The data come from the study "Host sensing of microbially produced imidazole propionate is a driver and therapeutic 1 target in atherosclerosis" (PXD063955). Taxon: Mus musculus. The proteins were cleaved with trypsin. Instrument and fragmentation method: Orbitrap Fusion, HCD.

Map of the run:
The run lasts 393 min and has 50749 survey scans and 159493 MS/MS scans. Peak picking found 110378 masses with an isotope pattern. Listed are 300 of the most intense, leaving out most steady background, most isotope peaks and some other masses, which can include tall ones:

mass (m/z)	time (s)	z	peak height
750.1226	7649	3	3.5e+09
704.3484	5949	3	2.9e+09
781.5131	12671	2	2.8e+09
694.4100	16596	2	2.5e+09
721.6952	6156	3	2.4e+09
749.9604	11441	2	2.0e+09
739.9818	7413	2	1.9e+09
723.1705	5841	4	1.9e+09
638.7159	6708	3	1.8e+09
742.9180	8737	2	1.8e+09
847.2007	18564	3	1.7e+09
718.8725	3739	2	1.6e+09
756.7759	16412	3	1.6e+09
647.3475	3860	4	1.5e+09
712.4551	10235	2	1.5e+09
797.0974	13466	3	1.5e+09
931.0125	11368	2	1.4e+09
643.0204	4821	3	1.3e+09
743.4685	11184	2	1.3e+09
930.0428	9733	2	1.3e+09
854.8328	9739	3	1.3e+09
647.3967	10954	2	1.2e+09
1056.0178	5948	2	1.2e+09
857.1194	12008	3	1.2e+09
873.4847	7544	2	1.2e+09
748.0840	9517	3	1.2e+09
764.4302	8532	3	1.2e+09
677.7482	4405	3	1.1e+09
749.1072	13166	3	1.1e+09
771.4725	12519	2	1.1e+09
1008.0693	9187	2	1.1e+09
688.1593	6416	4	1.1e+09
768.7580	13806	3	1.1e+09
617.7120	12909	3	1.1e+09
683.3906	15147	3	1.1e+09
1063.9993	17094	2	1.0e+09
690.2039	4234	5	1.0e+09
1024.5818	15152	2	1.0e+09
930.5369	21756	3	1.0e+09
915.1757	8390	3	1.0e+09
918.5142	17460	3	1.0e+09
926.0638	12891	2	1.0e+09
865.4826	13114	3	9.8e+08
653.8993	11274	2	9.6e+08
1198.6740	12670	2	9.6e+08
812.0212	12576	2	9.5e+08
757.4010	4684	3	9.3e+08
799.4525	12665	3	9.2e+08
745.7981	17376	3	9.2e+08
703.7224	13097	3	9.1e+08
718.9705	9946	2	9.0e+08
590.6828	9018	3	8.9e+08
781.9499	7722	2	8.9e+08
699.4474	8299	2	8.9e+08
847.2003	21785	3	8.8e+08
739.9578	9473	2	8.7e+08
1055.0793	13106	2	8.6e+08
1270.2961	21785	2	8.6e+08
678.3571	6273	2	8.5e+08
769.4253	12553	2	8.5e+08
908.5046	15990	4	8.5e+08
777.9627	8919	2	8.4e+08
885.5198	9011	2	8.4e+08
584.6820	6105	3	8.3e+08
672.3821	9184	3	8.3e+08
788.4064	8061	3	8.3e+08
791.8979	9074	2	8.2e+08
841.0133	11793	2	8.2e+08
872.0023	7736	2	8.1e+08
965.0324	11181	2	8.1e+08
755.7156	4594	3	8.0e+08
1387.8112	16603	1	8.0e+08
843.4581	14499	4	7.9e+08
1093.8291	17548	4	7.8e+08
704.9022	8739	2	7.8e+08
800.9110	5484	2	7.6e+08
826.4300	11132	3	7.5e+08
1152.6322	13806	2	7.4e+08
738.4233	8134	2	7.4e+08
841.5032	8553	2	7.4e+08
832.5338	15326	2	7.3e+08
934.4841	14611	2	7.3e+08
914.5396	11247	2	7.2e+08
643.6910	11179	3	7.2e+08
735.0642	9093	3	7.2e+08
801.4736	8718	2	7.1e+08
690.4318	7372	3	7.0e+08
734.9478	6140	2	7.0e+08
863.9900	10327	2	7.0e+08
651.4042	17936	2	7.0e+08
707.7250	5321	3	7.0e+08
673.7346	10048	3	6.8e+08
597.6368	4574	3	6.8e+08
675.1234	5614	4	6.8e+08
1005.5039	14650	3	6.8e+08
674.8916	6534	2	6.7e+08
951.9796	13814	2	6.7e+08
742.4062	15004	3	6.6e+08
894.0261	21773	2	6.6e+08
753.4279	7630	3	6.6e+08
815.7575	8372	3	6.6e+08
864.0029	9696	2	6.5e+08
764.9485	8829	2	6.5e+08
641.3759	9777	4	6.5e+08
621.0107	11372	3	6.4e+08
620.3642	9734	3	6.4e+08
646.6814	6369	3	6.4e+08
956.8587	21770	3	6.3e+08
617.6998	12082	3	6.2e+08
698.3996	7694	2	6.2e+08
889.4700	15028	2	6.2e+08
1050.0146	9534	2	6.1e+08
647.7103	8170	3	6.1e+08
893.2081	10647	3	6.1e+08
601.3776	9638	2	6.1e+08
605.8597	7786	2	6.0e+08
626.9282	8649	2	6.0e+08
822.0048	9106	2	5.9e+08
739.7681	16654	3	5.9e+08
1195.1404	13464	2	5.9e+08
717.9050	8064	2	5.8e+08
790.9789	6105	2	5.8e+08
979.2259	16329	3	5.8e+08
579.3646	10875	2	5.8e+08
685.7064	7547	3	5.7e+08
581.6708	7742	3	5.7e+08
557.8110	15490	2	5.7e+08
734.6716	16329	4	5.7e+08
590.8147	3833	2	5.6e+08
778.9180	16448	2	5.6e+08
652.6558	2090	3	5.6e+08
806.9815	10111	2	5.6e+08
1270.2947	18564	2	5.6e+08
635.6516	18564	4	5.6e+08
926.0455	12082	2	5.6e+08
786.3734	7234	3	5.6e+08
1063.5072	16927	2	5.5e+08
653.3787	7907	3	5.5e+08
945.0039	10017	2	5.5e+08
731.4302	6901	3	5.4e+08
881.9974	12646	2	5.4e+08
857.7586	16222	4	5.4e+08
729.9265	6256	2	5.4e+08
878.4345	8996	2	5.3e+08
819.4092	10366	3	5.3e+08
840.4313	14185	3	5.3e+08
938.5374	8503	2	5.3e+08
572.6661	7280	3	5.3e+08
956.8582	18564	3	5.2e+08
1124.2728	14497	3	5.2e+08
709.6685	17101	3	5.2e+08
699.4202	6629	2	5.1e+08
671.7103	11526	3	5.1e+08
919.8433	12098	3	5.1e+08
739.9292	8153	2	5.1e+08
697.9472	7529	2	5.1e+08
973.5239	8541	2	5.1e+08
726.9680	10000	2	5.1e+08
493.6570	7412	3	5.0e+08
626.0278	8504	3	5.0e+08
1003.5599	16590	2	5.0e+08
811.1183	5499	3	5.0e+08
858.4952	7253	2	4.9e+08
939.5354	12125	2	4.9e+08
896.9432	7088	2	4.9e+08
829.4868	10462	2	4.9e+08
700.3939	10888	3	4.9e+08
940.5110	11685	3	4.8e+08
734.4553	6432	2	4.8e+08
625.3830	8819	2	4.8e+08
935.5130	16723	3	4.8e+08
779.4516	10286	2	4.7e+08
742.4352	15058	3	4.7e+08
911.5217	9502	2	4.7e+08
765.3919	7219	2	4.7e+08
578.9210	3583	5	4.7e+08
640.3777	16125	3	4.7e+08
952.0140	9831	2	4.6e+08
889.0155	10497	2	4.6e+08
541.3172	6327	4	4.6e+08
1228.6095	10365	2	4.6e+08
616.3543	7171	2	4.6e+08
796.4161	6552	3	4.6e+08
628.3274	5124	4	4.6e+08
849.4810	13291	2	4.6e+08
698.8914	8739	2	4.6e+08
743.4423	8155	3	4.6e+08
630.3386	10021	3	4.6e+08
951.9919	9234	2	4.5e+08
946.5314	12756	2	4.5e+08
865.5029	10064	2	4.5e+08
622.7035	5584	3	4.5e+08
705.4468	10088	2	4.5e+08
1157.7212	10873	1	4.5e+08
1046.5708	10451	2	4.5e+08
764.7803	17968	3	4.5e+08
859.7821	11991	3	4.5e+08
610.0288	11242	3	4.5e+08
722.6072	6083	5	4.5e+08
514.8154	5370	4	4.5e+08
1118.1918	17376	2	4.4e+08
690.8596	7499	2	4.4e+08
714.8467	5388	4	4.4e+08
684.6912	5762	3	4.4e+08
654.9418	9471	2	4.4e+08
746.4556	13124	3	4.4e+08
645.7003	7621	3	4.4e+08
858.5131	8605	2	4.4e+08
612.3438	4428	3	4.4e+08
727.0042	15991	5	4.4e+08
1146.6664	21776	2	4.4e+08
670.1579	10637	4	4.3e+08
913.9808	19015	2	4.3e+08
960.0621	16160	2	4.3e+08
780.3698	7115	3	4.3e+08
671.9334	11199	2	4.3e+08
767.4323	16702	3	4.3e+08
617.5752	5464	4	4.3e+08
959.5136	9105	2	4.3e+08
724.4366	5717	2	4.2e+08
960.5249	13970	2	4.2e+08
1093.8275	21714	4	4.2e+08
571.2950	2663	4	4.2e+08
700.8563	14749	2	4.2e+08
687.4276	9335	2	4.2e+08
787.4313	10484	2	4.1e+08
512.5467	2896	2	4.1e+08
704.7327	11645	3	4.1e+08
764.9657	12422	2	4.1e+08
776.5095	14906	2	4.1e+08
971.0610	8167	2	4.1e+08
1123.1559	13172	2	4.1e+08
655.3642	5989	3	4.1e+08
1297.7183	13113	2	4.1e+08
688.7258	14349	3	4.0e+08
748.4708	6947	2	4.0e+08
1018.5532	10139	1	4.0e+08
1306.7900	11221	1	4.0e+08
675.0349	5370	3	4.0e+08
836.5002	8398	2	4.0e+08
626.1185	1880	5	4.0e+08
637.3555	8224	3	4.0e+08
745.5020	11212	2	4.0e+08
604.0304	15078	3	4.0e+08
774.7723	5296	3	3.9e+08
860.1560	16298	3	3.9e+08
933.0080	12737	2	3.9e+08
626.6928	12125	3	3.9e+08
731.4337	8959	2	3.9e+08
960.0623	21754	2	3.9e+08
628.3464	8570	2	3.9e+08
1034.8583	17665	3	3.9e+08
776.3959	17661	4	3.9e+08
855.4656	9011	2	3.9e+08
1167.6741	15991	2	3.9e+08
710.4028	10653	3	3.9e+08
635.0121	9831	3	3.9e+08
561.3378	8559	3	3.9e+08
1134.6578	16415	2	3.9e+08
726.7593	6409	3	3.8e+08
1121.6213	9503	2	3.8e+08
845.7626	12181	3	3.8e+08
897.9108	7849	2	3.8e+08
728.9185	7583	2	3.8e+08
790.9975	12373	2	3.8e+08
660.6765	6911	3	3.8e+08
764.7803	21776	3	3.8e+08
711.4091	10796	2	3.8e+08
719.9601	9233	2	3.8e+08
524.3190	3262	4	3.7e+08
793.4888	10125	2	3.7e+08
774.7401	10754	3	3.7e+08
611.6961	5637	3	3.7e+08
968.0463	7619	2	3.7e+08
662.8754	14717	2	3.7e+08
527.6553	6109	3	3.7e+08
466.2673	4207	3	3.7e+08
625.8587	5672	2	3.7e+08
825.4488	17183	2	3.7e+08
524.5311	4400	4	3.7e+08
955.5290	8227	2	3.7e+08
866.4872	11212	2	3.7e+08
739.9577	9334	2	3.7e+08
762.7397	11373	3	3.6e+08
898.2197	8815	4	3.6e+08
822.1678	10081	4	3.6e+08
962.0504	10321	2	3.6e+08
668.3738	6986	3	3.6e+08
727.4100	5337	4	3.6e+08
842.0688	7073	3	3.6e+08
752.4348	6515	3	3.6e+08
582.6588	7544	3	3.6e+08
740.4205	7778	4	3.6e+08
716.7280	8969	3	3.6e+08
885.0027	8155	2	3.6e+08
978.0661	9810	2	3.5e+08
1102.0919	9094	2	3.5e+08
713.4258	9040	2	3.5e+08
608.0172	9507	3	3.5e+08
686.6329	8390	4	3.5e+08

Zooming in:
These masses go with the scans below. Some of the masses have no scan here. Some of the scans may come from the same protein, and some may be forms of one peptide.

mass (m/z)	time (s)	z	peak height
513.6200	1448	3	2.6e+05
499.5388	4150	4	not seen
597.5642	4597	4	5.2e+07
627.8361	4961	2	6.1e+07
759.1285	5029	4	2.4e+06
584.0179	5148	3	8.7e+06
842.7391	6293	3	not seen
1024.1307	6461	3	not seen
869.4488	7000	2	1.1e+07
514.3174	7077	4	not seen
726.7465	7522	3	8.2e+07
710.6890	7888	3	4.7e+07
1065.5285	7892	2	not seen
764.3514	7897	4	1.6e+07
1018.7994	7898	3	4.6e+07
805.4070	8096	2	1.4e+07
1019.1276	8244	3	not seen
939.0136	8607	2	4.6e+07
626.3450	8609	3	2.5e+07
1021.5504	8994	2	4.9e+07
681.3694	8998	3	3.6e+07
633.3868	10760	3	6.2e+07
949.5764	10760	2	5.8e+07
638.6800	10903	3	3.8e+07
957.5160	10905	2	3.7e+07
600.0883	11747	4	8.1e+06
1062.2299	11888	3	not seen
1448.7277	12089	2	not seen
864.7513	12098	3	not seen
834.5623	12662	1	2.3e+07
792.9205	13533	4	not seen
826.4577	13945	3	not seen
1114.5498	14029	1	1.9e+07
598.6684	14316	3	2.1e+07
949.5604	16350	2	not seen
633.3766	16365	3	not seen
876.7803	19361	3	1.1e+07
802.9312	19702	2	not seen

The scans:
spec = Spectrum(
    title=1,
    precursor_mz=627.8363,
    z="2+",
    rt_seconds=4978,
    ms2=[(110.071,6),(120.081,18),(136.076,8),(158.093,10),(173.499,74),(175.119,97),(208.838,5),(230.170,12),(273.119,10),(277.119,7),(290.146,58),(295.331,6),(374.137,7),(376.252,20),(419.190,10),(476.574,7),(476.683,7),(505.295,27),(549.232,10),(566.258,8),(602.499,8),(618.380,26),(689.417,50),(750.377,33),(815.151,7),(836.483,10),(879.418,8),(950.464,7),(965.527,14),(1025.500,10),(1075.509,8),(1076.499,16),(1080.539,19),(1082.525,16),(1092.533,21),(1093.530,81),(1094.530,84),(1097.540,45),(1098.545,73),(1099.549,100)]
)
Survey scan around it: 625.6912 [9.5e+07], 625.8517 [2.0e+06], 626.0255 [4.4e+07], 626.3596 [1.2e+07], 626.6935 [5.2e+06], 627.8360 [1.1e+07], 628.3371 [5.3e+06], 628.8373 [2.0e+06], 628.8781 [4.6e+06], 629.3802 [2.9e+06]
Putative peptide: [+304.2071]-AEIAFEDR
Assignment confidence: near certain
Other possibilities: none
From: Filamin-C (Flnc, Q8VHX6)
Fragment assignments:
175.119: y1
290.146: y2
419.190: y3
566.258: y4
750.377: y6
879.418: y7
376.252: b1
505.295: b2
618.380: b3
689.417: b4
836.483: b5
965.527: b6
158.093: y1-NH3
273.119: y2-NH3
549.232: y4-NH3
277.119: FE internal
120.081: imm F

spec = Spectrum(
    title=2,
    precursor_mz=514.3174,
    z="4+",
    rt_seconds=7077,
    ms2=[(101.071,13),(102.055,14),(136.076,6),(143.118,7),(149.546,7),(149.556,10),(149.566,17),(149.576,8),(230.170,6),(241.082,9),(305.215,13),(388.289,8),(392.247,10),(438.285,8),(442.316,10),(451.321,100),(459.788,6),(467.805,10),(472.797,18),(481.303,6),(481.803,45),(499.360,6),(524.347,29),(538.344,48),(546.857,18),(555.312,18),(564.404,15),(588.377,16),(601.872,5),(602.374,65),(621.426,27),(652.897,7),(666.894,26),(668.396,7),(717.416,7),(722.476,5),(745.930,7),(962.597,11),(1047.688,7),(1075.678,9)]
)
Putative peptide: [+304.2071]-RLTVTSLQETGLK[+304.2071]
Assignment confidence: near certain
Other possibilities: none
From: Filamin-C (Flnc, Q8VHX6)
Fragment assignments:
451.321: y1
564.404: y2
621.426: y3
722.476: y4
438.285: b5++
962.597: b6
481.803: b6++
1075.678: b7
538.344: b7++
602.374: b8++
666.894: b9++
717.416: b10++
745.930: b11++
472.797: b6-H2O++
1047.688: a7
101.071: imm Q
102.055: imm E
305.215: tag ion

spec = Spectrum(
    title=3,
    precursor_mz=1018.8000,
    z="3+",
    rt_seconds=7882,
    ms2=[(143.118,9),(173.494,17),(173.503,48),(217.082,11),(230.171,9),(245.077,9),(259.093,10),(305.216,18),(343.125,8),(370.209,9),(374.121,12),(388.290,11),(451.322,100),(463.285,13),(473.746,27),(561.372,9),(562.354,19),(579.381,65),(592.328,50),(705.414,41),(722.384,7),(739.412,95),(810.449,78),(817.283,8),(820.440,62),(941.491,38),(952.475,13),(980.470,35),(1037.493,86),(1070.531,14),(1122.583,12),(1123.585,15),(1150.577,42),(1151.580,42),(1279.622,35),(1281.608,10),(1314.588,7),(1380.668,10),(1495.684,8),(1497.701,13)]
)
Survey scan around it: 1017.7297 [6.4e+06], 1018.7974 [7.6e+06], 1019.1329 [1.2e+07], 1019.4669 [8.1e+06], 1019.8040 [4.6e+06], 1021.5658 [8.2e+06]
Putative peptide: [+304.2071]-GTELDC[+57.0215]GIETDSGTDEEMAC[+57.0215]QK[+304.2071]
Assignment confidence: near certain
Other possibilities: none
From: Caspase-3 (Casp3, P70677)
Fragment assignments:
451.322: y1
579.381: y2
739.412: y3
370.209: y3++
810.449: y4
941.491: y5
1070.531: y6
463.285: b2
592.328: b3
705.414: b4
820.440: b5
980.470: b6
1037.493: b7
1150.577: b8
1279.622: b9
1380.668: b10
1495.684: b11
561.372: y2-H2O
562.354: y2-NH3
722.384: y3-NH3
952.475: a6
1122.583: a8
217.082: TD internal
245.077: DE internal
259.093: EE internal
374.121: DEE internal
305.216: tag ion
1123.585: a8 isotope
1151.580: b8 isotope

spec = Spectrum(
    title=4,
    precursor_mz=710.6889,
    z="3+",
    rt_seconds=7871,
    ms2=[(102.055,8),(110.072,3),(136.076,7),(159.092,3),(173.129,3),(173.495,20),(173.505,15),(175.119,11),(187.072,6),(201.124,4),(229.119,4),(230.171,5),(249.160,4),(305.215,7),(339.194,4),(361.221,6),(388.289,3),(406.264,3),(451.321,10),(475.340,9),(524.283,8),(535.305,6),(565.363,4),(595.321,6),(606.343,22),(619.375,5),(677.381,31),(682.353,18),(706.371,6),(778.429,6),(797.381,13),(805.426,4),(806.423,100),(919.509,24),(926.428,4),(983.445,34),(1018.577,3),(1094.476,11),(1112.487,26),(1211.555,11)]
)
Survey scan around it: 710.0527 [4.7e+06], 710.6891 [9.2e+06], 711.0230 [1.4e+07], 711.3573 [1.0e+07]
Putative peptide: [+304.2071]-TEAAEIVEGEDSAYSVR
Assignment confidence: near certain
Other possibilities: none
From: Filamin-C (Flnc, Q8VHX6)
Fragment assignments:
175.119: y1
361.221: y3
524.283: y4
595.321: y5
682.353: y6
797.381: y7
926.428: y8
983.445: y9
1112.487: y10
1211.555: y11
406.264: b1
535.305: b2
606.343: b3
677.381: b4
806.423: b5
919.509: b6
1018.577: b7
1094.476: y10-H2O
778.429: a5
187.072: EG internal
201.124: VE-CO internal
229.119: VE internal
102.055: imm E
136.076: imm Y
305.215: tag ion

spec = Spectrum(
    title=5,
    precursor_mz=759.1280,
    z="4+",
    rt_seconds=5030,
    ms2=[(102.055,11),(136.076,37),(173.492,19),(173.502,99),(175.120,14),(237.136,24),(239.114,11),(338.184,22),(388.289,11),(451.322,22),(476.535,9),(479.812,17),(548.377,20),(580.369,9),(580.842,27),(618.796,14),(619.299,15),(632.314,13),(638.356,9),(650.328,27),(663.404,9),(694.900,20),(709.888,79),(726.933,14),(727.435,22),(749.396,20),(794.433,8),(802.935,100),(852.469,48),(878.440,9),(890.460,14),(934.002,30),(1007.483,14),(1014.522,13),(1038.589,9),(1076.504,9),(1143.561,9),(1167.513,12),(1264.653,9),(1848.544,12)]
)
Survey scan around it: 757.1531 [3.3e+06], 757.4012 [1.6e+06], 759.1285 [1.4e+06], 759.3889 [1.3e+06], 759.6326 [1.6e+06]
Putative peptide: VHTPSGAVEEC[+57.0215]YVSELDSDK[+304.2071]HTIR
Assignment confidence: near certain
Other possibilities: none
From: Filamin-C (Flnc, Q8VHX6)
Fragment assignments:
175.120: y1
479.812: y5++
580.842: y7++
638.356: y8++
694.900: y9++
802.935: y11++
852.469: y12++
934.002: y13++
237.136: b2
338.184: b3
650.328: b7
749.396: b8
878.440: b9
1007.483: b10
1167.513: b11
632.314: b7-H2O
239.114: HT internal
102.055: imm E
136.076: imm Y

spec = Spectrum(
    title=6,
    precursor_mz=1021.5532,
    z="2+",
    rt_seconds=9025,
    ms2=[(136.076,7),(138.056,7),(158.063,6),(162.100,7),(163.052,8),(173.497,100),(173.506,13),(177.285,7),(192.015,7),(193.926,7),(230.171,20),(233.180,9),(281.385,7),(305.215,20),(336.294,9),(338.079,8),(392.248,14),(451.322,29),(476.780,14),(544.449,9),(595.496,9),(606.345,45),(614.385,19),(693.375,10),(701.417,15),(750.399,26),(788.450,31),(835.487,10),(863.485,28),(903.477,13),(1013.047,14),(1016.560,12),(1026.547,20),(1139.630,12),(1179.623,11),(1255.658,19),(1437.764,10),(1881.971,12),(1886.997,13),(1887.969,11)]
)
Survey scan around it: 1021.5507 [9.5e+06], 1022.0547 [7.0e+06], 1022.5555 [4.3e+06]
Putative peptide: [+304.2071]-SVDSGIYLDSSYK[+304.2071]
Assignment confidence: near certain
Other possibilities: none
From: Caspase-3 (Casp3, P70677)
Fragment assignments:
451.322: y1
614.385: y2
701.417: y3
788.450: y4
903.477: y5
1016.560: y6
1179.623: y7
392.248: b1
606.345: b3
693.375: b4
750.399: b5
863.485: b6
1026.547: b7
1139.630: b8
835.487: a6
1013.047: precursor-NH3++
136.076: imm Y
305.215: tag ion

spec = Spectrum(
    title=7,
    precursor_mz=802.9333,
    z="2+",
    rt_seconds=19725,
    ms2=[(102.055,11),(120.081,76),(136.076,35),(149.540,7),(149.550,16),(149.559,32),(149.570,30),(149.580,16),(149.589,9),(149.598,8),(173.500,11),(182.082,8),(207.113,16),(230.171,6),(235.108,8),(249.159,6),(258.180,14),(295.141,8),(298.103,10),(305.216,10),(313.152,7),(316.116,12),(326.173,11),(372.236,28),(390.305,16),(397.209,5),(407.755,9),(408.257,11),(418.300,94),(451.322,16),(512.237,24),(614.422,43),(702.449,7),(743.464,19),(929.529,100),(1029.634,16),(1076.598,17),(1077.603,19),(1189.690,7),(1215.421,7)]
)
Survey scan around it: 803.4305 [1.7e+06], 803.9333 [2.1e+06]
Putative peptide: [+304.2071]-IPVEADFLYAY
Assignment confidence: near certain
Other possibilities: none
From: Caspase-3 (Casp3, P70677)
Fragment assignments:
182.082: y1
418.300: b1
614.422: b3
743.464: b4
929.529: b6
1076.598: b7
1189.690: b8
235.108: y2-H2O
390.305: a1
298.103: EAD-H2O internal
316.116: EAD internal
326.173: PVE internal
397.209: PVEA internal
512.237: PVEAD internal
102.055: imm E
120.081: imm F
136.076: imm Y
305.216: tag ion
1077.603: b7 isotope

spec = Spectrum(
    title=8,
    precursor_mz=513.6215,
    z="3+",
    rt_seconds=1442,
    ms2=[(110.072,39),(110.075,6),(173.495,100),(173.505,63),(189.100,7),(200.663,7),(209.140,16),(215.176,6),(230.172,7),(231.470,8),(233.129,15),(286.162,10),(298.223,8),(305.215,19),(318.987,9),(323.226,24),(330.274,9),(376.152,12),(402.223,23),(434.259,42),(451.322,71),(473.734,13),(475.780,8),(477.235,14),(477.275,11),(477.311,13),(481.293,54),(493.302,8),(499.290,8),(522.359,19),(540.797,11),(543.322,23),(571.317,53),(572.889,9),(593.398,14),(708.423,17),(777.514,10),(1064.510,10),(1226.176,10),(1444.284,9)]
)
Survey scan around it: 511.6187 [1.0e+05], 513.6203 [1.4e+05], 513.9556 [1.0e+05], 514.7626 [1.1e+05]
Putative peptide: [+304.2071]-EHPYDAAK[+304.2071]
Assignment confidence: near certain
Other possibilities: none
From: V-type proton ATPase subunit F (Atp6v1f, Q9D1K2)
Fragment assignments:
451.322: y1
522.359: y2
593.398: y3
708.423: y4
434.259: b1
571.317: b2
286.162: b2++
473.734: b5++
543.322: a2
376.152: PYD internal
110.072: imm H
305.215: tag ion

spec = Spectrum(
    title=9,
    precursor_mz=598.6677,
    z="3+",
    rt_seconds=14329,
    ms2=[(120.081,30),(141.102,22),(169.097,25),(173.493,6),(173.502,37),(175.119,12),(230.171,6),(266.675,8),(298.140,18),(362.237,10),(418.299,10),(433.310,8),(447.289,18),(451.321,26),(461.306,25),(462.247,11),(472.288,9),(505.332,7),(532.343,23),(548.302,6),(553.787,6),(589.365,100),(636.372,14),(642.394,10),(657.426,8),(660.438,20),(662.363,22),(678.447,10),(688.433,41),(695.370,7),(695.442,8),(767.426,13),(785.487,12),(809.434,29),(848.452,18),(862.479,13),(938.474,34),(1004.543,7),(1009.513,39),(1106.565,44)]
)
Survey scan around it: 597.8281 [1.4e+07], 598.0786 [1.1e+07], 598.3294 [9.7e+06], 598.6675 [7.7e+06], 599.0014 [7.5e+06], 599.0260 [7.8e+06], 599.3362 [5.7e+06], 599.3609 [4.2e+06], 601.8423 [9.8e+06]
Putative peptide: [+304.2071]-GVAGVPAEFSIWTR
Assignment confidence: near certain
Other possibilities: none
From: Filamin-C (Flnc, Q8VHX6)
Fragment assignments:
175.119: y1
462.247: y3
662.363: y5
809.434: y6
938.474: y7
1009.513: y8
1106.565: y9
553.787: y9++
362.237: b1
461.306: b2
532.343: b3
589.365: b4
688.433: b5
785.487: b6
433.310: a2
660.438: a5
141.102: PA-CO internal
169.097: PA internal
298.140: PAE internal
120.081: imm F

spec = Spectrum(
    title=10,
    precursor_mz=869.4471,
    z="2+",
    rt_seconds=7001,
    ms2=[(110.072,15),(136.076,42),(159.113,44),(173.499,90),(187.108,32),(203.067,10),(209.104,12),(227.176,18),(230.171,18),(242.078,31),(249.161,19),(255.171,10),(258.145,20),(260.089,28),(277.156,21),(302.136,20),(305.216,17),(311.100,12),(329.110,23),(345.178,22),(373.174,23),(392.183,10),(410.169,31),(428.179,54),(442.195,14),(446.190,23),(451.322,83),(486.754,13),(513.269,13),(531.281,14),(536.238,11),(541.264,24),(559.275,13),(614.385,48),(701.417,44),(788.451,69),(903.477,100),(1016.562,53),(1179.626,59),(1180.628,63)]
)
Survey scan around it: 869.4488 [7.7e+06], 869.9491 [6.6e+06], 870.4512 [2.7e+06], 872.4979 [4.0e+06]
Compared with scan 6, this peptide measures about 304.21 Da lighter. The peaks in common include that scan's y1, y2, y3, y4, y5, y6 and y7. Moved by the same mass: that scan's b3 to 302.136, b5 to 446.190, b6 to 559.275.
Putative peptide: SVDSGIYLDSSYK[+304.2071]
Assignment confidence: near certain
Other possibilities: none
From: Caspase-3 (Casp3, P70677)
Fragment assignments:
451.322: y1
614.385: y2
701.417: y3
788.451: y4
903.477: y5
1016.562: y6
1179.626: y7
187.108: b2
302.136: b3
446.190: b5
559.275: b6
428.179: b5-H2O
541.264: b6-H2O
159.113: a2
531.281: a6
203.067: DS internal
242.078: DSG-H2O internal
249.161: IY-CO internal
258.145: SGI internal
260.089: DSG internal
277.156: IY internal
373.174: DSGI internal
392.183: YLD internal
136.076: imm Y
305.216: tag ion
1180.628: y7 isotope

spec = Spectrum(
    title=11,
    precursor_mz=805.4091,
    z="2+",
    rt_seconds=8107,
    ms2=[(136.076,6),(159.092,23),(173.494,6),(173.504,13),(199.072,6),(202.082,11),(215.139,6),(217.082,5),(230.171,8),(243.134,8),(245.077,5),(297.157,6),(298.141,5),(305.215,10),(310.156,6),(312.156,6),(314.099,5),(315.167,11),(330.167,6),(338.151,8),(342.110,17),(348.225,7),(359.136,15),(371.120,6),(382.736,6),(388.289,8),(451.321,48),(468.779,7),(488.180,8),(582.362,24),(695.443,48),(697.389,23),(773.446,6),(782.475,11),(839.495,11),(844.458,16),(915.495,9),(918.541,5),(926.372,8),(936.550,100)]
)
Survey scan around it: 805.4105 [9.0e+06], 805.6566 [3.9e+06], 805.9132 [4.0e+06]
Putative peptide: WGDESVPGSPFK[+304.2071]
Assignment confidence: near certain
Other possibilities: none
From: Filamin-C (Flnc, Q8VHX6)
Fragment assignments:
451.321: y1
695.443: y3
782.475: y4
839.495: y5
936.550: y6
468.779: y6++
359.136: b3
488.180: b4
918.541: y6-H2O
199.072: ES-H2O internal
217.082: ES internal
245.077: DE internal
159.092: imm W
305.215: tag ion

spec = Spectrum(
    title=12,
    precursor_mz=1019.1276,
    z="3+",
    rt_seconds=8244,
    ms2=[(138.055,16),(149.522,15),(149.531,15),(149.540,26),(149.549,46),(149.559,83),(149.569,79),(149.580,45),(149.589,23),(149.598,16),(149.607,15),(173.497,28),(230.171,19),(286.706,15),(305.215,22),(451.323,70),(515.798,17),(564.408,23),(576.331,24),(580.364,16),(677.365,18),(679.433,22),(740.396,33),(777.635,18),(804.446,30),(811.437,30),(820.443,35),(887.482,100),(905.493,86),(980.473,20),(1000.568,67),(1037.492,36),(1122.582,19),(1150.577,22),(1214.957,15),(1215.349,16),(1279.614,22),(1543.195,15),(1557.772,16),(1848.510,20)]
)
Against scan 3, this peptide measures about 0.98 Da heavier. Recurring here: scan 3's b5, b6, b7, b8, b9 and y1. Shifted by that mass: that scan's y2 to 580.364, y3 to 740.396, y4 to 811.437.
Putative peptide: [+304.2071]-GTELDC[+57.0215]GIETDSGTDEEMAC[+57.0215]Q[+0.9840]K[+304.2071]
Assignment confidence: very likely
Other possibilities: none
From: Caspase-3 (Casp3, P70677)
Fragment assignments:
451.323: y1
580.364: y2
740.396: y3
811.437: y4
820.443: b5
980.473: b6
1037.492: b7
1150.577: b8
1279.614: b9
1122.582: a8
305.215: tag ion

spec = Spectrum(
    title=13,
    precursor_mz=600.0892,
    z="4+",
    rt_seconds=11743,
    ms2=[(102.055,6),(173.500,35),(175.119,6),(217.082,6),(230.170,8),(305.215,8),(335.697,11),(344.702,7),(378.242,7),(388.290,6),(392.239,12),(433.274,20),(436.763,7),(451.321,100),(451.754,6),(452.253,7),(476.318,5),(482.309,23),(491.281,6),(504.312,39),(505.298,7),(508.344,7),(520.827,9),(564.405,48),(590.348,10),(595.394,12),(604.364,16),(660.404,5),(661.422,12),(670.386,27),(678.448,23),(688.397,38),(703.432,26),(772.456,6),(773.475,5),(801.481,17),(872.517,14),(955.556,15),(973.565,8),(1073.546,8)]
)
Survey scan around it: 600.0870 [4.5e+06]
Putative peptide: [+304.2071]-QAPSIATIGSTC[+57.0215]DLNLK[+304.2071]
Assignment confidence: near certain
Other possibilities: none
From: Filamin-C (Flnc, Q8VHX6)
Fragment assignments:
451.321: y1
564.405: y2
678.448: y3
433.274: b1
504.312: b2
688.397: b4
801.481: b5
872.517: b6
973.565: b7
661.422: y3-NH3
670.386: b4-H2O
955.556: b7-H2O
476.318: a2
660.404: a4
305.215: tag ion

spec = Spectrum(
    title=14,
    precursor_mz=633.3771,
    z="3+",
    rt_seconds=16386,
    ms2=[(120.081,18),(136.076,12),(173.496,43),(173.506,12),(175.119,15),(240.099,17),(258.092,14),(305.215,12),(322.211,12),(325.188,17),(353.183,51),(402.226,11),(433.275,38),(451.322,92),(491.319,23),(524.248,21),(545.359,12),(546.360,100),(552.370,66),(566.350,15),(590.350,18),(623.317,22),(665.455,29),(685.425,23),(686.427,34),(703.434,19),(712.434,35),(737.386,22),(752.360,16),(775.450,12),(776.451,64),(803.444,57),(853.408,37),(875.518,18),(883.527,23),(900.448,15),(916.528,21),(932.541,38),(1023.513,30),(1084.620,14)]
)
Putative peptide: [+304.2071]-QIPC[+57.0215]IVSMLTK[+304.2071]
Assignment confidence: near certain
Other possibilities: none
From: Caspase-3 (Casp3, P70677)
Fragment assignments:
451.322: y1
552.370: y2
665.455: y3
883.527: y5
433.275: b1
546.360: b2
803.444: b4
916.528: b5
1084.620: b7-H2O
775.450: a4
305.215: tag ion

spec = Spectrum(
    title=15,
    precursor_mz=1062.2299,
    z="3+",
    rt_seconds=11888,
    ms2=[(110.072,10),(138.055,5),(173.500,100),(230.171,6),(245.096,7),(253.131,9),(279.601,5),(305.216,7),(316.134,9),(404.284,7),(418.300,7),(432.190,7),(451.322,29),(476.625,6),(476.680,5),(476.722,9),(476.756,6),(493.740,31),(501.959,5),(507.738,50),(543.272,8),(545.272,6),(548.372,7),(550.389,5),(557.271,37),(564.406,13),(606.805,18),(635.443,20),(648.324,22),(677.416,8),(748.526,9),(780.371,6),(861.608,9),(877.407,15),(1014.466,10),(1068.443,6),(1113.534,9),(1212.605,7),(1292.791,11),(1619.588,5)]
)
Putative peptide: [+304.2071]-EC[+57.0215]PEGHVVTYTPM[+15.9949]APGNYLIAIK[+304.2071]
Assignment confidence: very likely
Other possibilities: none
From: Filamin-C (Flnc, Q8VHX6)
Fragment assignments:
451.322: y1
564.406: y2
635.443: y3
748.526: y4
861.608: y5
1292.791: y9
877.407: b5
1014.466: b6
507.738: b6++
1113.534: b7
557.271: b7++
1212.605: b8
606.805: b8++
648.324: b9-H2O++
245.096: PM[+15.9949] internal
316.134: PM[+15.9949]A internal
432.190: PGNY internal
545.272: PGNYL internal
110.072: imm H
305.216: tag ion

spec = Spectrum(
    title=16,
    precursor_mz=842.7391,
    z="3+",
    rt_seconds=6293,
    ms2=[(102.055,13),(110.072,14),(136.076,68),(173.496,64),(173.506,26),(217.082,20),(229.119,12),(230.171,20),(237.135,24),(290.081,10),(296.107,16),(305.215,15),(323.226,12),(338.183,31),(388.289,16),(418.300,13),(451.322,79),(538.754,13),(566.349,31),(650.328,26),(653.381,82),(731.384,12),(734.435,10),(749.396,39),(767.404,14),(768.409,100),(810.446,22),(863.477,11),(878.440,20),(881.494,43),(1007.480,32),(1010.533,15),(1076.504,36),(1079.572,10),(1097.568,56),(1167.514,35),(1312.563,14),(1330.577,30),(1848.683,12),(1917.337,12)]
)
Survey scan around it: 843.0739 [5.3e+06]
Relative to scan 5, this peptide measures about 507.29 Da lighter. The peaks in common include scan 5's b2, b3, b7, b8, b9, b10 and b11.
Putative peptide: VHTPSGAVEEC[+57.0215]YVSELDSDK[+304.2071]
Assignment confidence: near certain
Other possibilities: none
From: Filamin-C (Flnc, Q8VHX6)
Fragment assignments:
451.322: y1
566.349: y2
653.381: y3
768.409: y4
881.494: y5
1010.533: y6
1097.568: y7
237.135: b2
338.183: b3
650.328: b7
749.396: b8
878.440: b9
1007.480: b10
1167.514: b11
1330.577: b12
863.477: y5-H2O
731.384: b8-H2O
1312.563: b12-H2O
217.082: SE internal
229.119: VE internal
290.081: EC[+57.0215] internal
102.055: imm E
110.072: imm H
136.076: imm Y
305.215: tag ion

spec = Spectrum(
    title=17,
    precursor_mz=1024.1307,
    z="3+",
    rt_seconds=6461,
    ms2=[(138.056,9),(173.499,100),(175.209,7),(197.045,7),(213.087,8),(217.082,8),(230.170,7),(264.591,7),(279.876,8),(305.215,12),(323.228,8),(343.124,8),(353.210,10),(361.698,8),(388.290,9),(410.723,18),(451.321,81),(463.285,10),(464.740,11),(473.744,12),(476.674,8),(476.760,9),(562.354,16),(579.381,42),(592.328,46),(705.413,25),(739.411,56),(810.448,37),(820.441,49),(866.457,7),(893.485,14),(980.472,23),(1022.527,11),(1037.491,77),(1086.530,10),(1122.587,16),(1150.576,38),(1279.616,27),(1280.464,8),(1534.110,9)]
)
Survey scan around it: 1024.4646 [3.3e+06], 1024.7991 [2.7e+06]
Relative to scan 3, this peptide measures about 15.99 Da heavier. Recurring here: that scan's b6, b7, b8, b9, y1, y2, y3 and y4. Moved by the same mass: scan 3's y6 to 1086.530.
Putative peptide: [+304.2071]-GTELDC[+57.0215]GIETDSGTDEEM[+15.9949]AC[+57.0215]QK[+304.2071]
Assignment confidence: near certain
Other possibilities: none
From: Caspase-3 (Casp3, P70677)
Fragment assignments:
451.321: y1
579.381: y2
739.411: y3
810.448: y4
1086.530: y6
463.285: b2
592.328: b3
705.413: b4
820.441: b5
980.472: b6
1037.491: b7
1150.576: b8
1279.616: b9
562.354: y2-NH3
361.698: y3-NH3++
893.485: y5-CH4SO
1022.527: y6-CH4SO
1122.587: a8
217.082: TD internal
305.215: tag ion

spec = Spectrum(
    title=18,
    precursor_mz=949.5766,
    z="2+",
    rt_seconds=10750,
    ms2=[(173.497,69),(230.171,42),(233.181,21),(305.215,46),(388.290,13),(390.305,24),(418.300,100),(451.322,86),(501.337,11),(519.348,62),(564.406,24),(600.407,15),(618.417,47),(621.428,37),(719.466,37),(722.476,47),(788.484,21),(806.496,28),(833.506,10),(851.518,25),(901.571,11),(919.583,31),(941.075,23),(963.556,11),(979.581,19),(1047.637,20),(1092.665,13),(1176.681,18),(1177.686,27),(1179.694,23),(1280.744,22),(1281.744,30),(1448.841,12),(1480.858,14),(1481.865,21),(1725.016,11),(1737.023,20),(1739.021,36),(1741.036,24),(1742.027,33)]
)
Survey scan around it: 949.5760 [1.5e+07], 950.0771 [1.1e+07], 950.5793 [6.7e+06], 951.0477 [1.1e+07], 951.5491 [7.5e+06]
Relative to scan 2, this peptide measures about 156.10 Da lighter. The peaks in common include that scan's y1, y2, y3 and y4. Shifted by that mass: scan 2's b6 to 806.496 (b5 here), b7 to 919.583 (b6 here).
Putative peptide: [+304.2071]-LTVTSLQETGLK[+304.2071]
Assignment confidence: near certain
Other possibilities: none
From: Filamin-C (Flnc, Q8VHX6)
Fragment assignments:
451.322: y1
564.406: y2
621.428: y3
722.476: y4
851.518: y5
979.581: y6
1092.665: y7
1179.694: y8
1280.744: y9
1480.858: y11
418.300: b1
519.348: b2
618.417: b3
719.466: b4
806.496: b5
919.583: b6
1047.637: b7
1176.681: b8
833.506: y5-H2O
501.337: b2-H2O
600.407: b3-H2O
788.484: b5-H2O
901.571: b6-H2O
390.305: a1
941.075: precursor-NH3++
305.215: tag ion
1281.744: y9 isotope
1481.865: y11 isotope

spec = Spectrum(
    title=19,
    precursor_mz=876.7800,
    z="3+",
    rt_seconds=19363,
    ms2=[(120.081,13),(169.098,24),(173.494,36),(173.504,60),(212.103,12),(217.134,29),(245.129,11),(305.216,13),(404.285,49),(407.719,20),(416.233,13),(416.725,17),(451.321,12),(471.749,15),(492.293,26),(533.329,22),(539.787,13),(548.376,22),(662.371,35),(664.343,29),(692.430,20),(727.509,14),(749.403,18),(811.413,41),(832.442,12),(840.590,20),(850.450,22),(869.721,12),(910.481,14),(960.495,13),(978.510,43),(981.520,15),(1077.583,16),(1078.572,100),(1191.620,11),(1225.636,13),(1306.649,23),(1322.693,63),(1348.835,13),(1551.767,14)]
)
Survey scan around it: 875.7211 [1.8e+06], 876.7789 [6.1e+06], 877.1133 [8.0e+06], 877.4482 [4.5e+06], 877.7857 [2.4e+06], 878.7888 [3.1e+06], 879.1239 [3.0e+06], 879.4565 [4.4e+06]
Putative peptide: [+304.2071]-VEESTQVGGDPFPAVFGDFLGR
Assignment confidence: near certain
Other possibilities: none
From: Filamin-C (Flnc, Q8VHX6)
Fragment assignments:
492.293: y4
664.343: y6
811.413: y7
910.481: y8
981.520: y9
1078.572: y10
539.787: y10++
1225.636: y11
1322.693: y12
1551.767: y15
404.285: b1
533.329: b2
662.371: b3
749.403: b4
850.450: b5
978.510: b6
1077.583: b7
1191.620: b9
1306.649: b10
832.442: b5-H2O
960.495: b6-H2O
169.098: PA internal
217.134: PF-CO internal
245.129: PF internal
120.081: imm F
305.216: tag ion

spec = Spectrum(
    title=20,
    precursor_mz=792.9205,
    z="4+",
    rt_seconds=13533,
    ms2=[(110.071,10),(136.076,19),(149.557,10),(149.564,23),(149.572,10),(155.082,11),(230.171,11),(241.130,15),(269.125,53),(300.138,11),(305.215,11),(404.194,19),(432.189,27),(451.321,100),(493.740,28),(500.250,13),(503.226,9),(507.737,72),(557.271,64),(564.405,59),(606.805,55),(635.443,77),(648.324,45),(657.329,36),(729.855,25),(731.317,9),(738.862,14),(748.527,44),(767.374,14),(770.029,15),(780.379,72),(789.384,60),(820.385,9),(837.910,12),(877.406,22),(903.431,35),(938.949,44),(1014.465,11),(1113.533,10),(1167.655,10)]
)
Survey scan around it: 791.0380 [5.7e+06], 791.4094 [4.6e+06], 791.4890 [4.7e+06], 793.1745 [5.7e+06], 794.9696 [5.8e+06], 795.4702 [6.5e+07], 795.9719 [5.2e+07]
Relative to scan 15, the neutral mass is about 16.01 Da lighter. Shared peaks include that scan's b6++, b7, b7++, b8++, y1, y2, y3 and y4.
Putative peptide: [+304.2071]-EC[+57.0215]PEGHVVTYTPMAPGNYLIAIK[+304.2071]
Assignment confidence: near certain
Other possibilities: none
From: Filamin-C (Flnc, Q8VHX6)
Fragment assignments:
451.321: y1
564.405: y2
635.443: y3
748.527: y4
820.385: b4
877.406: b5
1014.465: b6
507.737: b6++
1113.533: b7
557.271: b7++
606.805: b8++
657.329: b9++
738.862: b10++
789.384: b11++
837.910: b12++
903.431: b13++
938.949: b14++
648.324: b9-H2O++
729.855: b10-H2O++
780.379: b11-H2O++
155.082: PG internal
269.125: PGN internal
300.138: PMA internal
432.189: PGNY internal
110.071: imm H
136.076: imm Y
305.215: tag ion

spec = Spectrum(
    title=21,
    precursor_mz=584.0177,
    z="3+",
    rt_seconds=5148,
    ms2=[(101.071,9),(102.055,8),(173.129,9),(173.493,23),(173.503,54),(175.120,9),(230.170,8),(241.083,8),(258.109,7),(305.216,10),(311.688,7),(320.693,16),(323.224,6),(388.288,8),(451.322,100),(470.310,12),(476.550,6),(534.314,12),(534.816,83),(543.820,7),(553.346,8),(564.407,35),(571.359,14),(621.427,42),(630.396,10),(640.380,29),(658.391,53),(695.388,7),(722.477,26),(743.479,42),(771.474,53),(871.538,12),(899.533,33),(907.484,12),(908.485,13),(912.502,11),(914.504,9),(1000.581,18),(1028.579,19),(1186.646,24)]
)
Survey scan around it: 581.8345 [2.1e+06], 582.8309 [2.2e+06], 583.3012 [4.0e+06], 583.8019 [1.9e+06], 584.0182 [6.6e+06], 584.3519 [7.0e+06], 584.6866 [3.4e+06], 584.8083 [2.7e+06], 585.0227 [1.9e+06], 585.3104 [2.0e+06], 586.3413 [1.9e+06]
Compared with scan 2, this peptide measures about 304.21 Da lighter. The peaks in common include scan 2's y1, y2, y3 and y4. Shifted by that mass: scan 2's b6 to 658.391, b7 to 771.474.
Putative peptide: RLTVTSLQETGLK[+304.2071]
Assignment confidence: near certain
Other possibilities: none
From: Filamin-C (Flnc, Q8VHX6)
Fragment assignments:
451.322: y1
564.407: y2
621.427: y3
722.477: y4
470.310: b4
571.359: b5
658.391: b6
771.474: b7
899.533: b8
1028.579: b9
1186.646: b11
553.346: b5-H2O
640.380: b6-H2O
320.693: b6-H2O++
630.396: a6
743.479: a7
871.538: a8
1000.581: a9
258.109: QE internal
101.071: imm Q
102.055: imm E
305.216: tag ion

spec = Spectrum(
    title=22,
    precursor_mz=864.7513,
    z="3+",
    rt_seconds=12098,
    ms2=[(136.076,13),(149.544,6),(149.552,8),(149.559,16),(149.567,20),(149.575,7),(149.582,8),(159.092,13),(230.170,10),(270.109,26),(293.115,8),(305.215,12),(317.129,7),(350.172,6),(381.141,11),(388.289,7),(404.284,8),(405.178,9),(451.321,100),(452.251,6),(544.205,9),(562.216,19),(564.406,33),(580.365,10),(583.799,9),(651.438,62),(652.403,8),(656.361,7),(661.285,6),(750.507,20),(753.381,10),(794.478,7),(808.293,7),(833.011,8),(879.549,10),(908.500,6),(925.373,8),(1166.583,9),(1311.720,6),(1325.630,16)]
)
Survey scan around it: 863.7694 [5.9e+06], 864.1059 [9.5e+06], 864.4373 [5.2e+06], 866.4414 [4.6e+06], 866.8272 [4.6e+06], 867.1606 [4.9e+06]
Putative peptide: DGSC[+57.0215]GVSYVVQEPGDYEVSIK[+304.2071]
Assignment confidence: very likely
Other possibilities: none
From: Filamin-C (Flnc, Q8VHX6)
Fragment assignments:
451.321: y1
564.406: y2
651.438: y3
750.507: y4
879.549: y5
1311.720: y9
656.361: y9++
925.373: b9
808.293: b8-H2O
270.109: PGD internal
293.115: YE internal
317.129: C[+57.0215]GV internal
350.172: VSY internal
562.216: PGDYE internal
661.285: PGDYEV internal
136.076: imm Y
305.215: tag ion

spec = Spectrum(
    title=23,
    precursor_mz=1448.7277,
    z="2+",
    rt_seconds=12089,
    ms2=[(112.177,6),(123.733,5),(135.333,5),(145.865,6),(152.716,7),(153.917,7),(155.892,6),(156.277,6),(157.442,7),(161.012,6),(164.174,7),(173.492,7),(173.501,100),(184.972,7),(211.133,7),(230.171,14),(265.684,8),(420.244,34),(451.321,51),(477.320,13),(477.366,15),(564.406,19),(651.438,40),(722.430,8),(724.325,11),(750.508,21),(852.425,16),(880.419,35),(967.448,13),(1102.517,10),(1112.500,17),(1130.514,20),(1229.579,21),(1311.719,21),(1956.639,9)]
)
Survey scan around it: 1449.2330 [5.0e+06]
Relative to scan 22, this peptide measures about 304.21 Da heavier. The peaks in common include that scan's y1, y2, y3, y4 and y9. Shifted by that mass: scan 22's b9 to 1229.579.
Putative peptide: [+304.2071]-DGSC[+57.0215]GVSYVVQEPGDYEVSIK[+304.2071]
Assignment confidence: near certain
Other possibilities: none
From: Filamin-C (Flnc, Q8VHX6)
Fragment assignments:
451.321: y1
564.406: y2
651.438: y3
750.508: y4
1311.719: y9
420.244: b1
724.325: b4
880.419: b6
967.448: b7
1130.514: b8
1229.579: b9
1112.500: b8-H2O
852.425: a6
1102.517: a8

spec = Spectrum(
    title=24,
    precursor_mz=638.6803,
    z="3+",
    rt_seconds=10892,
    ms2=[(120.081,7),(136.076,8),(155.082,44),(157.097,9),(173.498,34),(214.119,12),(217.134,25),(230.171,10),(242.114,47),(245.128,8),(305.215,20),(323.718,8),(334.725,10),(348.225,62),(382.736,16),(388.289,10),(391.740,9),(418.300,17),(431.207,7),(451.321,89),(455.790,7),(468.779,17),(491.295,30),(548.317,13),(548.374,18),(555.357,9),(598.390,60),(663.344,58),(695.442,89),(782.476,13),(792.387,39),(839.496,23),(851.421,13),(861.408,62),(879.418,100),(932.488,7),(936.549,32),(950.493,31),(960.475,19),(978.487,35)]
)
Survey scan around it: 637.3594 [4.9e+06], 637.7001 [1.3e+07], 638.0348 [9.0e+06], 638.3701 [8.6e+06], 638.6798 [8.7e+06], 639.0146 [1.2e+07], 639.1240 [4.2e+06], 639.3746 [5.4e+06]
Relative to scan 11, this peptide measures about 304.22 Da heavier. The peaks in common include that scan's y1, y3, y4, y5, y6 and y6++. Moved by the same mass: that scan's b3 to 663.344, b4 to 792.387.
Putative peptide: [+304.2071]-WGDESVPGSPFK[+304.2071]
Assignment confidence: near certain
Other possibilities: none
From: Filamin-C (Flnc, Q8VHX6)
Fragment assignments:
451.321: y1
598.390: y2
695.442: y3
348.225: y3++
782.476: y4
391.740: y4++
839.496: y5
936.549: y6
468.779: y6++
491.295: b1
548.317: b2
663.344: b3
792.387: b4
879.418: b5
978.487: b6
382.736: y4-H2O++
861.408: b5-H2O
960.475: b6-H2O
851.421: a5
950.493: a6
155.082: PG internal
217.134: PF-CO internal
242.114: PGS internal
245.128: PF internal
120.081: imm F
305.215: tag ion

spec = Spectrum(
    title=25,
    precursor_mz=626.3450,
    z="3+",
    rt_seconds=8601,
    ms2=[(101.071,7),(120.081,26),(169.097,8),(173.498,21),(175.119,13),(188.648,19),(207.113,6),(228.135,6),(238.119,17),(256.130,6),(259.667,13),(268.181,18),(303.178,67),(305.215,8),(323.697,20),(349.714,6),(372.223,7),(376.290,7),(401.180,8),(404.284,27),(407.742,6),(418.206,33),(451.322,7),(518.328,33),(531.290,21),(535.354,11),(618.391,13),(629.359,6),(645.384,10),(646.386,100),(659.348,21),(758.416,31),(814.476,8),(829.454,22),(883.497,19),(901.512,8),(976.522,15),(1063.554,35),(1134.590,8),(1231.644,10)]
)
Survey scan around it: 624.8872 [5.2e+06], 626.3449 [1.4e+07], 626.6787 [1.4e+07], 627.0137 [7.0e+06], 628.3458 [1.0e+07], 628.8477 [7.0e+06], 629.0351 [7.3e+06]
Putative peptide: [+304.2071]-VNQPASFAVQLN[+0.9840]GAR
Assignment confidence: near certain
Other possibilities: none
From: Filamin-C (Flnc, Q8VHX6)
Fragment assignments:
175.119: y1
303.178: y3
418.206: y4
531.290: y5
659.348: y6
758.416: y7
829.454: y8
976.522: y9
1063.554: y10
1134.590: y11
1231.644: y12
404.284: b1
518.328: b2
646.386: b3
814.476: b5
901.512: b6
401.180: y4-NH3
629.359: b3-NH3
883.497: b6-H2O
376.290: a1
618.391: a3
169.097: PA internal
228.135: VQ internal
238.119: PAS-H2O internal
256.130: PAS internal
101.071: imm Q
120.081: imm F
305.215: tag ion

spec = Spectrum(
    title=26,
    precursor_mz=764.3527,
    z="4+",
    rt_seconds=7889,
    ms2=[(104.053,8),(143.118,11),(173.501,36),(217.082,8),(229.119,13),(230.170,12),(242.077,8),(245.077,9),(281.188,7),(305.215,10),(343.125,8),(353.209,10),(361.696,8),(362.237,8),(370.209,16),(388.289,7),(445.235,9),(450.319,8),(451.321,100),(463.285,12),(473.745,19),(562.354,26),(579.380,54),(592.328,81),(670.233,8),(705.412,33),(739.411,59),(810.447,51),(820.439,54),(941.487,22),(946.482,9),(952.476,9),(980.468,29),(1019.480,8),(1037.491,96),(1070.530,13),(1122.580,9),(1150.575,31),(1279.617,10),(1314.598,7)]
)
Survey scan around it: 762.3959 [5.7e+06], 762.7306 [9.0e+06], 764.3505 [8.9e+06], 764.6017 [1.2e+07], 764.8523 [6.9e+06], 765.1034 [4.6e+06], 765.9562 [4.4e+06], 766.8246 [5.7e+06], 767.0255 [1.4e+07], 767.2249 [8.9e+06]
The same neutral mass as scan 3, at another charge and at about the same time. Recurring here: that scan's b9, y1, y2, y3, y3++, y4, y5 and y6.
Putative peptide: [+304.2071]-GTELDC[+57.0215]GIETDSGTDEEMAC[+57.0215]QK[+304.2071]
Assignment confidence: near certain
Other possibilities: none
From: Caspase-3 (Casp3, P70677)
Fragment assignments:
451.321: y1
579.380: y2
739.411: y3
370.209: y3++
810.447: y4
941.487: y5
1070.530: y6
1314.598: y8
362.237: b1
463.285: b2
592.328: b3
705.412: b4
820.439: b5
980.468: b6
1037.491: b7
1150.575: b8
1279.617: b9
562.354: y2-NH3
361.696: y3-NH3++
1019.480: b7-H2O
952.476: a6
1122.580: a8
217.082: TD internal
229.119: LD internal
245.077: DE internal
104.053: imm M
305.215: tag ion

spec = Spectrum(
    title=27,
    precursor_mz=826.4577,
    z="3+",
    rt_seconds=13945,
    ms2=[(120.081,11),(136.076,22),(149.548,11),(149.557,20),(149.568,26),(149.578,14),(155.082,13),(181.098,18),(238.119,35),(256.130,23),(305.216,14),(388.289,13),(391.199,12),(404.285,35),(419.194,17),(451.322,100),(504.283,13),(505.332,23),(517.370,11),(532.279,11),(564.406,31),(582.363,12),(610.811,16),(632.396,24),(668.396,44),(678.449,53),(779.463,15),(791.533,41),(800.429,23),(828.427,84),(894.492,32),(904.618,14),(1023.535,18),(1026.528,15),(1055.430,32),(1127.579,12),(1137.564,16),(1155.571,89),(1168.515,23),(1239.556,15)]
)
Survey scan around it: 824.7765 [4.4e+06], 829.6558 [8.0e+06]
Putative peptide: [+304.2071]-VTYC[+57.0215]PTEPGTYIINIK[+304.2071]
Assignment confidence: near certain
Other possibilities: none
From: Filamin-C (Flnc, Q8VHX6)
Fragment assignments:
451.322: y1
564.406: y2
678.449: y3
791.533: y4
904.618: y5
404.285: b1
505.332: b2
668.396: b3
828.427: b4
1026.528: b6
1155.571: b7
1137.564: b7-H2O
800.429: a4
1127.579: a7
155.082: PG internal
238.119: PGT-H2O internal
256.130: PGT internal
419.194: PGTY internal
504.283: YIIN internal
532.279: PGTYI internal
136.076: imm Y
305.216: tag ion

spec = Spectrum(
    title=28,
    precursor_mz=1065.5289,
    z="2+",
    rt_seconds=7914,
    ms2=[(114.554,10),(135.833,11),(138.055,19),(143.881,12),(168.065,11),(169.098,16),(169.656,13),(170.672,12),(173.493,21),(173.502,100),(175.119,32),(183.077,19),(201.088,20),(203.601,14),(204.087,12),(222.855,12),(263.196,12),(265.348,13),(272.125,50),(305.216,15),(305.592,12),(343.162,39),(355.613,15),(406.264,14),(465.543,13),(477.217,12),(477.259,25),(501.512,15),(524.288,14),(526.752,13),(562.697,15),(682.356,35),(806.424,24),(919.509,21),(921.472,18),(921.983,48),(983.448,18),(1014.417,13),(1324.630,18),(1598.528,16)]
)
The same neutral mass as scan 4, in a different charge state. Shared peaks include scan 4's b1, b5, b6, y1, y4, y6 and y9.
Putative peptide: [+304.2071]-TEAAEIVEGEDSAYSVR
Assignment confidence: very likely
Other possibilities: none
From: Filamin-C (Flnc, Q8VHX6)
Fragment assignments:
175.119: y1
524.288: y4
682.356: y6
983.448: y9
1324.630: y12
406.264: b1
806.424: b5
919.509: b6
272.125: EAA internal
305.216: tag ion

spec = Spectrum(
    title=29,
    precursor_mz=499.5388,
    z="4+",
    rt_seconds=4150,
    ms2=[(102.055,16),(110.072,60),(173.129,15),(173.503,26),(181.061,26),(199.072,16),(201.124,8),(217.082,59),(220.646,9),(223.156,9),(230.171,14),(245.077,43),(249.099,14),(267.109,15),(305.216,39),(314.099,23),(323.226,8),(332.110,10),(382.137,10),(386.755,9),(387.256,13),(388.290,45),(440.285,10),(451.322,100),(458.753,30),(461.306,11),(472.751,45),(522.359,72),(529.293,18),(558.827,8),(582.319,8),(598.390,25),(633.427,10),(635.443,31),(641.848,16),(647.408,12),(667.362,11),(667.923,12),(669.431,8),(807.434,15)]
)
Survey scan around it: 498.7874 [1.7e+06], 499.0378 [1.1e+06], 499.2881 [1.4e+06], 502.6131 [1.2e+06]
Putative peptide: [+304.2071]-YGGPQHIVGSPFK[+304.2071]
Assignment confidence: near certain
Other possibilities: none
From: Filamin-C (Flnc, Q8VHX6)
Fragment assignments:
451.322: y1
598.390: y2
582.319: b3
807.434: b5
472.751: b6++
529.293: b7++
641.848: b10-H2O++
440.285: a1
110.072: imm H
305.216: tag ion

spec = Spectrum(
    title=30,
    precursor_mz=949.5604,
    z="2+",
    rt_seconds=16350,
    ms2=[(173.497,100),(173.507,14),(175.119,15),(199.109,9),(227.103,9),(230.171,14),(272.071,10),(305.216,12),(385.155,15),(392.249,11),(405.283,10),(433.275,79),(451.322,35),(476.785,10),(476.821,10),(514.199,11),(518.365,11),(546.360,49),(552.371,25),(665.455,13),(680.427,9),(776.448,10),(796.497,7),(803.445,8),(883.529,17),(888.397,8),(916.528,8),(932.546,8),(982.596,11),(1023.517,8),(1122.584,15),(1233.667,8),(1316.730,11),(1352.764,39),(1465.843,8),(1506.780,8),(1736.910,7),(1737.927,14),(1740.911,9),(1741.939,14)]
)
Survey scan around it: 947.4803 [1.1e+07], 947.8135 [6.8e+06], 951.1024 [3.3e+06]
The same neutral mass as scan 14, at another charge. Recurring here: scan 14's b1, b2, b4, b5, y1, y2, y3 and y5.
Putative peptide: [+304.2071]-QIPC[+57.0215]IVSMLTK[+304.2071]
Assignment confidence: near certain
Other possibilities: none
From: Caspase-3 (Casp3, P70677)
Fragment assignments:
451.322: y1
552.371: y2
665.455: y3
796.497: y4
883.529: y5
982.596: y6
1352.764: y9
1465.843: y10
433.275: b1
546.360: b2
803.445: b4
916.528: b5
1233.667: b8
405.283: a1
518.365: a2
305.216: tag ion

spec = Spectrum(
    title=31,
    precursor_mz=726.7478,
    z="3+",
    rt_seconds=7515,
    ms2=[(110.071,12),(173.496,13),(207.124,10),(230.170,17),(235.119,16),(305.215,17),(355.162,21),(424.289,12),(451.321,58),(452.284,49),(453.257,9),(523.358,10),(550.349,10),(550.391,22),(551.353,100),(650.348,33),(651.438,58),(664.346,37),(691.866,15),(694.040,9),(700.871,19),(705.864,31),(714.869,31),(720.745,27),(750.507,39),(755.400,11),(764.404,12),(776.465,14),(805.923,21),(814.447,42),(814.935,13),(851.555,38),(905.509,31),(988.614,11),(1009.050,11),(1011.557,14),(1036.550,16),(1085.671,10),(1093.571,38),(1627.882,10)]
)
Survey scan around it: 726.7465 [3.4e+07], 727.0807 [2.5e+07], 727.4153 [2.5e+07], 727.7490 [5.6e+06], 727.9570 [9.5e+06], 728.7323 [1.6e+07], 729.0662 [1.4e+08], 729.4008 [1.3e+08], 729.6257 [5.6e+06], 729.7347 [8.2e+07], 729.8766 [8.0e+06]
Putative peptide: [+304.2071]-FVPQEMGPHTVTVK[+304.2071]
Assignment confidence: near certain
Other possibilities: none
From: Filamin-C (Flnc, Q8VHX6)
Fragment assignments:
451.321: y1
550.391: y2
651.438: y3
750.507: y4
851.555: y5
988.614: y6
1085.671: y7
1627.882: y12
814.447: y12++
452.284: b1
551.353: b2
776.465: b4
905.509: b5
1036.550: b6
1093.571: b7
664.346: b9++
714.869: b10++
764.404: b11++
814.935: b12++
705.864: b10-H2O++
755.400: b11-H2O++
805.923: b12-H2O++
424.289: a1
523.358: a2
720.745: precursor-H2O+++
207.124: PH-CO internal
235.119: PH internal
355.162: PQE internal
110.071: imm H
305.215: tag ion

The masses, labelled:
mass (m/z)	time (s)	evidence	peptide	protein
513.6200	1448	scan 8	[+304.2071]-EHPYDAAK[+304.2071]	Atp6v1f
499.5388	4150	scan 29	[+304.2071]-YGGPQHIVGSPFK[+304.2071]	Flnc
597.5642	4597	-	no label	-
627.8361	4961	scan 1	[+304.2071]-AEIAFEDR	Flnc
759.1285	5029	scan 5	VHTPSGAVEEC[+57.0215]YVSELDSDK[+304.2071]HTIR	Flnc
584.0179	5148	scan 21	RLTVTSLQETGLK[+304.2071]	Flnc
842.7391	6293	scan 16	VHTPSGAVEEC[+57.0215]YVSELDSDK[+304.2071]	Flnc
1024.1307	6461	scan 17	[+304.2071]-GTELDC[+57.0215]GIETDSGTDEEM[+15.9949]AC[+57.0215]QK[+304.2071]	Casp3
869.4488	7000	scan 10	SVDSGIYLDSSYK[+304.2071]	Casp3
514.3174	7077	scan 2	[+304.2071]-RLTVTSLQETGLK[+304.2071]	Flnc
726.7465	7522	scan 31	[+304.2071]-FVPQEMGPHTVTVK[+304.2071]	Flnc
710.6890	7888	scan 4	[+304.2071]-TEAAEIVEGEDSAYSVR	Flnc
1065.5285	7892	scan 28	[+304.2071]-TEAAEIVEGEDSAYSVR	Flnc
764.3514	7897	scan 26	[+304.2071]-GTELDC[+57.0215]GIETDSGTDEEMAC[+57.0215]QK[+304.2071]	Casp3
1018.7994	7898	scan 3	[+304.2071]-GTELDC[+57.0215]GIETDSGTDEEMAC[+57.0215]QK[+304.2071]	Casp3
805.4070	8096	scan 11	WGDESVPGSPFK[+304.2071]	Flnc
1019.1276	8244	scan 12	[+304.2071]-GTELDC[+57.0215]GIETDSGTDEEMAC[+57.0215]Q[+0.9840]K[+304.2071]	Casp3
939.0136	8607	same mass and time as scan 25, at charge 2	[+304.2071]-VNQPASFAVQLN[+0.9840]GAR	Flnc
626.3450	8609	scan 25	[+304.2071]-VNQPASFAVQLN[+0.9840]GAR	Flnc
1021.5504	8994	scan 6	[+304.2071]-SVDSGIYLDSSYK[+304.2071]	Casp3
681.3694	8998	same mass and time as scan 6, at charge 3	[+304.2071]-SVDSGIYLDSSYK[+304.2071]	Casp3
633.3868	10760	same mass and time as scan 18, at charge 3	[+304.2071]-LTVTSLQETGLK[+304.2071]	Flnc
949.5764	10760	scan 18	[+304.2071]-LTVTSLQETGLK[+304.2071]	Flnc
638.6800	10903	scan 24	[+304.2071]-WGDESVPGSPFK[+304.2071]	Flnc
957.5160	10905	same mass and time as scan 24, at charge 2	[+304.2071]-WGDESVPGSPFK[+304.2071]	Flnc
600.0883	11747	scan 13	[+304.2071]-QAPSIATIGSTC[+57.0215]DLNLK[+304.2071]	Flnc
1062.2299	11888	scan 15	[+304.2071]-EC[+57.0215]PEGHVVTYTPM[+15.9949]APGNYLIAIK[+304.2071]	Flnc
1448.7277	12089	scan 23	[+304.2071]-DGSC[+57.0215]GVSYVVQEPGDYEVSIK[+304.2071]	Flnc
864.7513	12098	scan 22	DGSC[+57.0215]GVSYVVQEPGDYEVSIK[+304.2071]	Flnc
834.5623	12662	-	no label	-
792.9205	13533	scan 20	[+304.2071]-EC[+57.0215]PEGHVVTYTPMAPGNYLIAIK[+304.2071]	Flnc
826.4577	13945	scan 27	[+304.2071]-VTYC[+57.0215]PTEPGTYIINIK[+304.2071]	Flnc
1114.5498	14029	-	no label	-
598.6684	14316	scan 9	[+304.2071]-GVAGVPAEFSIWTR	Flnc
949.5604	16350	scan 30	[+304.2071]-QIPC[+57.0215]IVSMLTK[+304.2071]	Casp3
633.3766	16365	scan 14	[+304.2071]-QIPC[+57.0215]IVSMLTK[+304.2071]	Casp3
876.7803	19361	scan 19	[+304.2071]-VEESTQVGGDPFPAVFGDFLGR	Flnc
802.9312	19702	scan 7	[+304.2071]-IPVEADFLYAY	Casp3

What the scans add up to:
- Scans 1, 2, 4, 5, 9, 11, 13, 15, 16, 18, 19, 20, 21, 22, 23, 24, 25, 27, 28, 29 and 31: 16 peptides of Filamin-C (Flnc, Q8VHX6). These scans cover residues 2099-2114, 2144-2160, 2208-2229, 2262-2292, 2328-2341, 2358-2365, 2367-2387, 2411-2438, 2445-2468, 2555-2590 and 2711-2722 of its 2726 residues.
- Scans 3, 6, 7, 10, 12, 14, 17, 26 and 30: 4 peptides of Caspase-3 (Casp3, P70677). These scans cover residues 26-38, 165-197 and 261-271 of its 277 residues.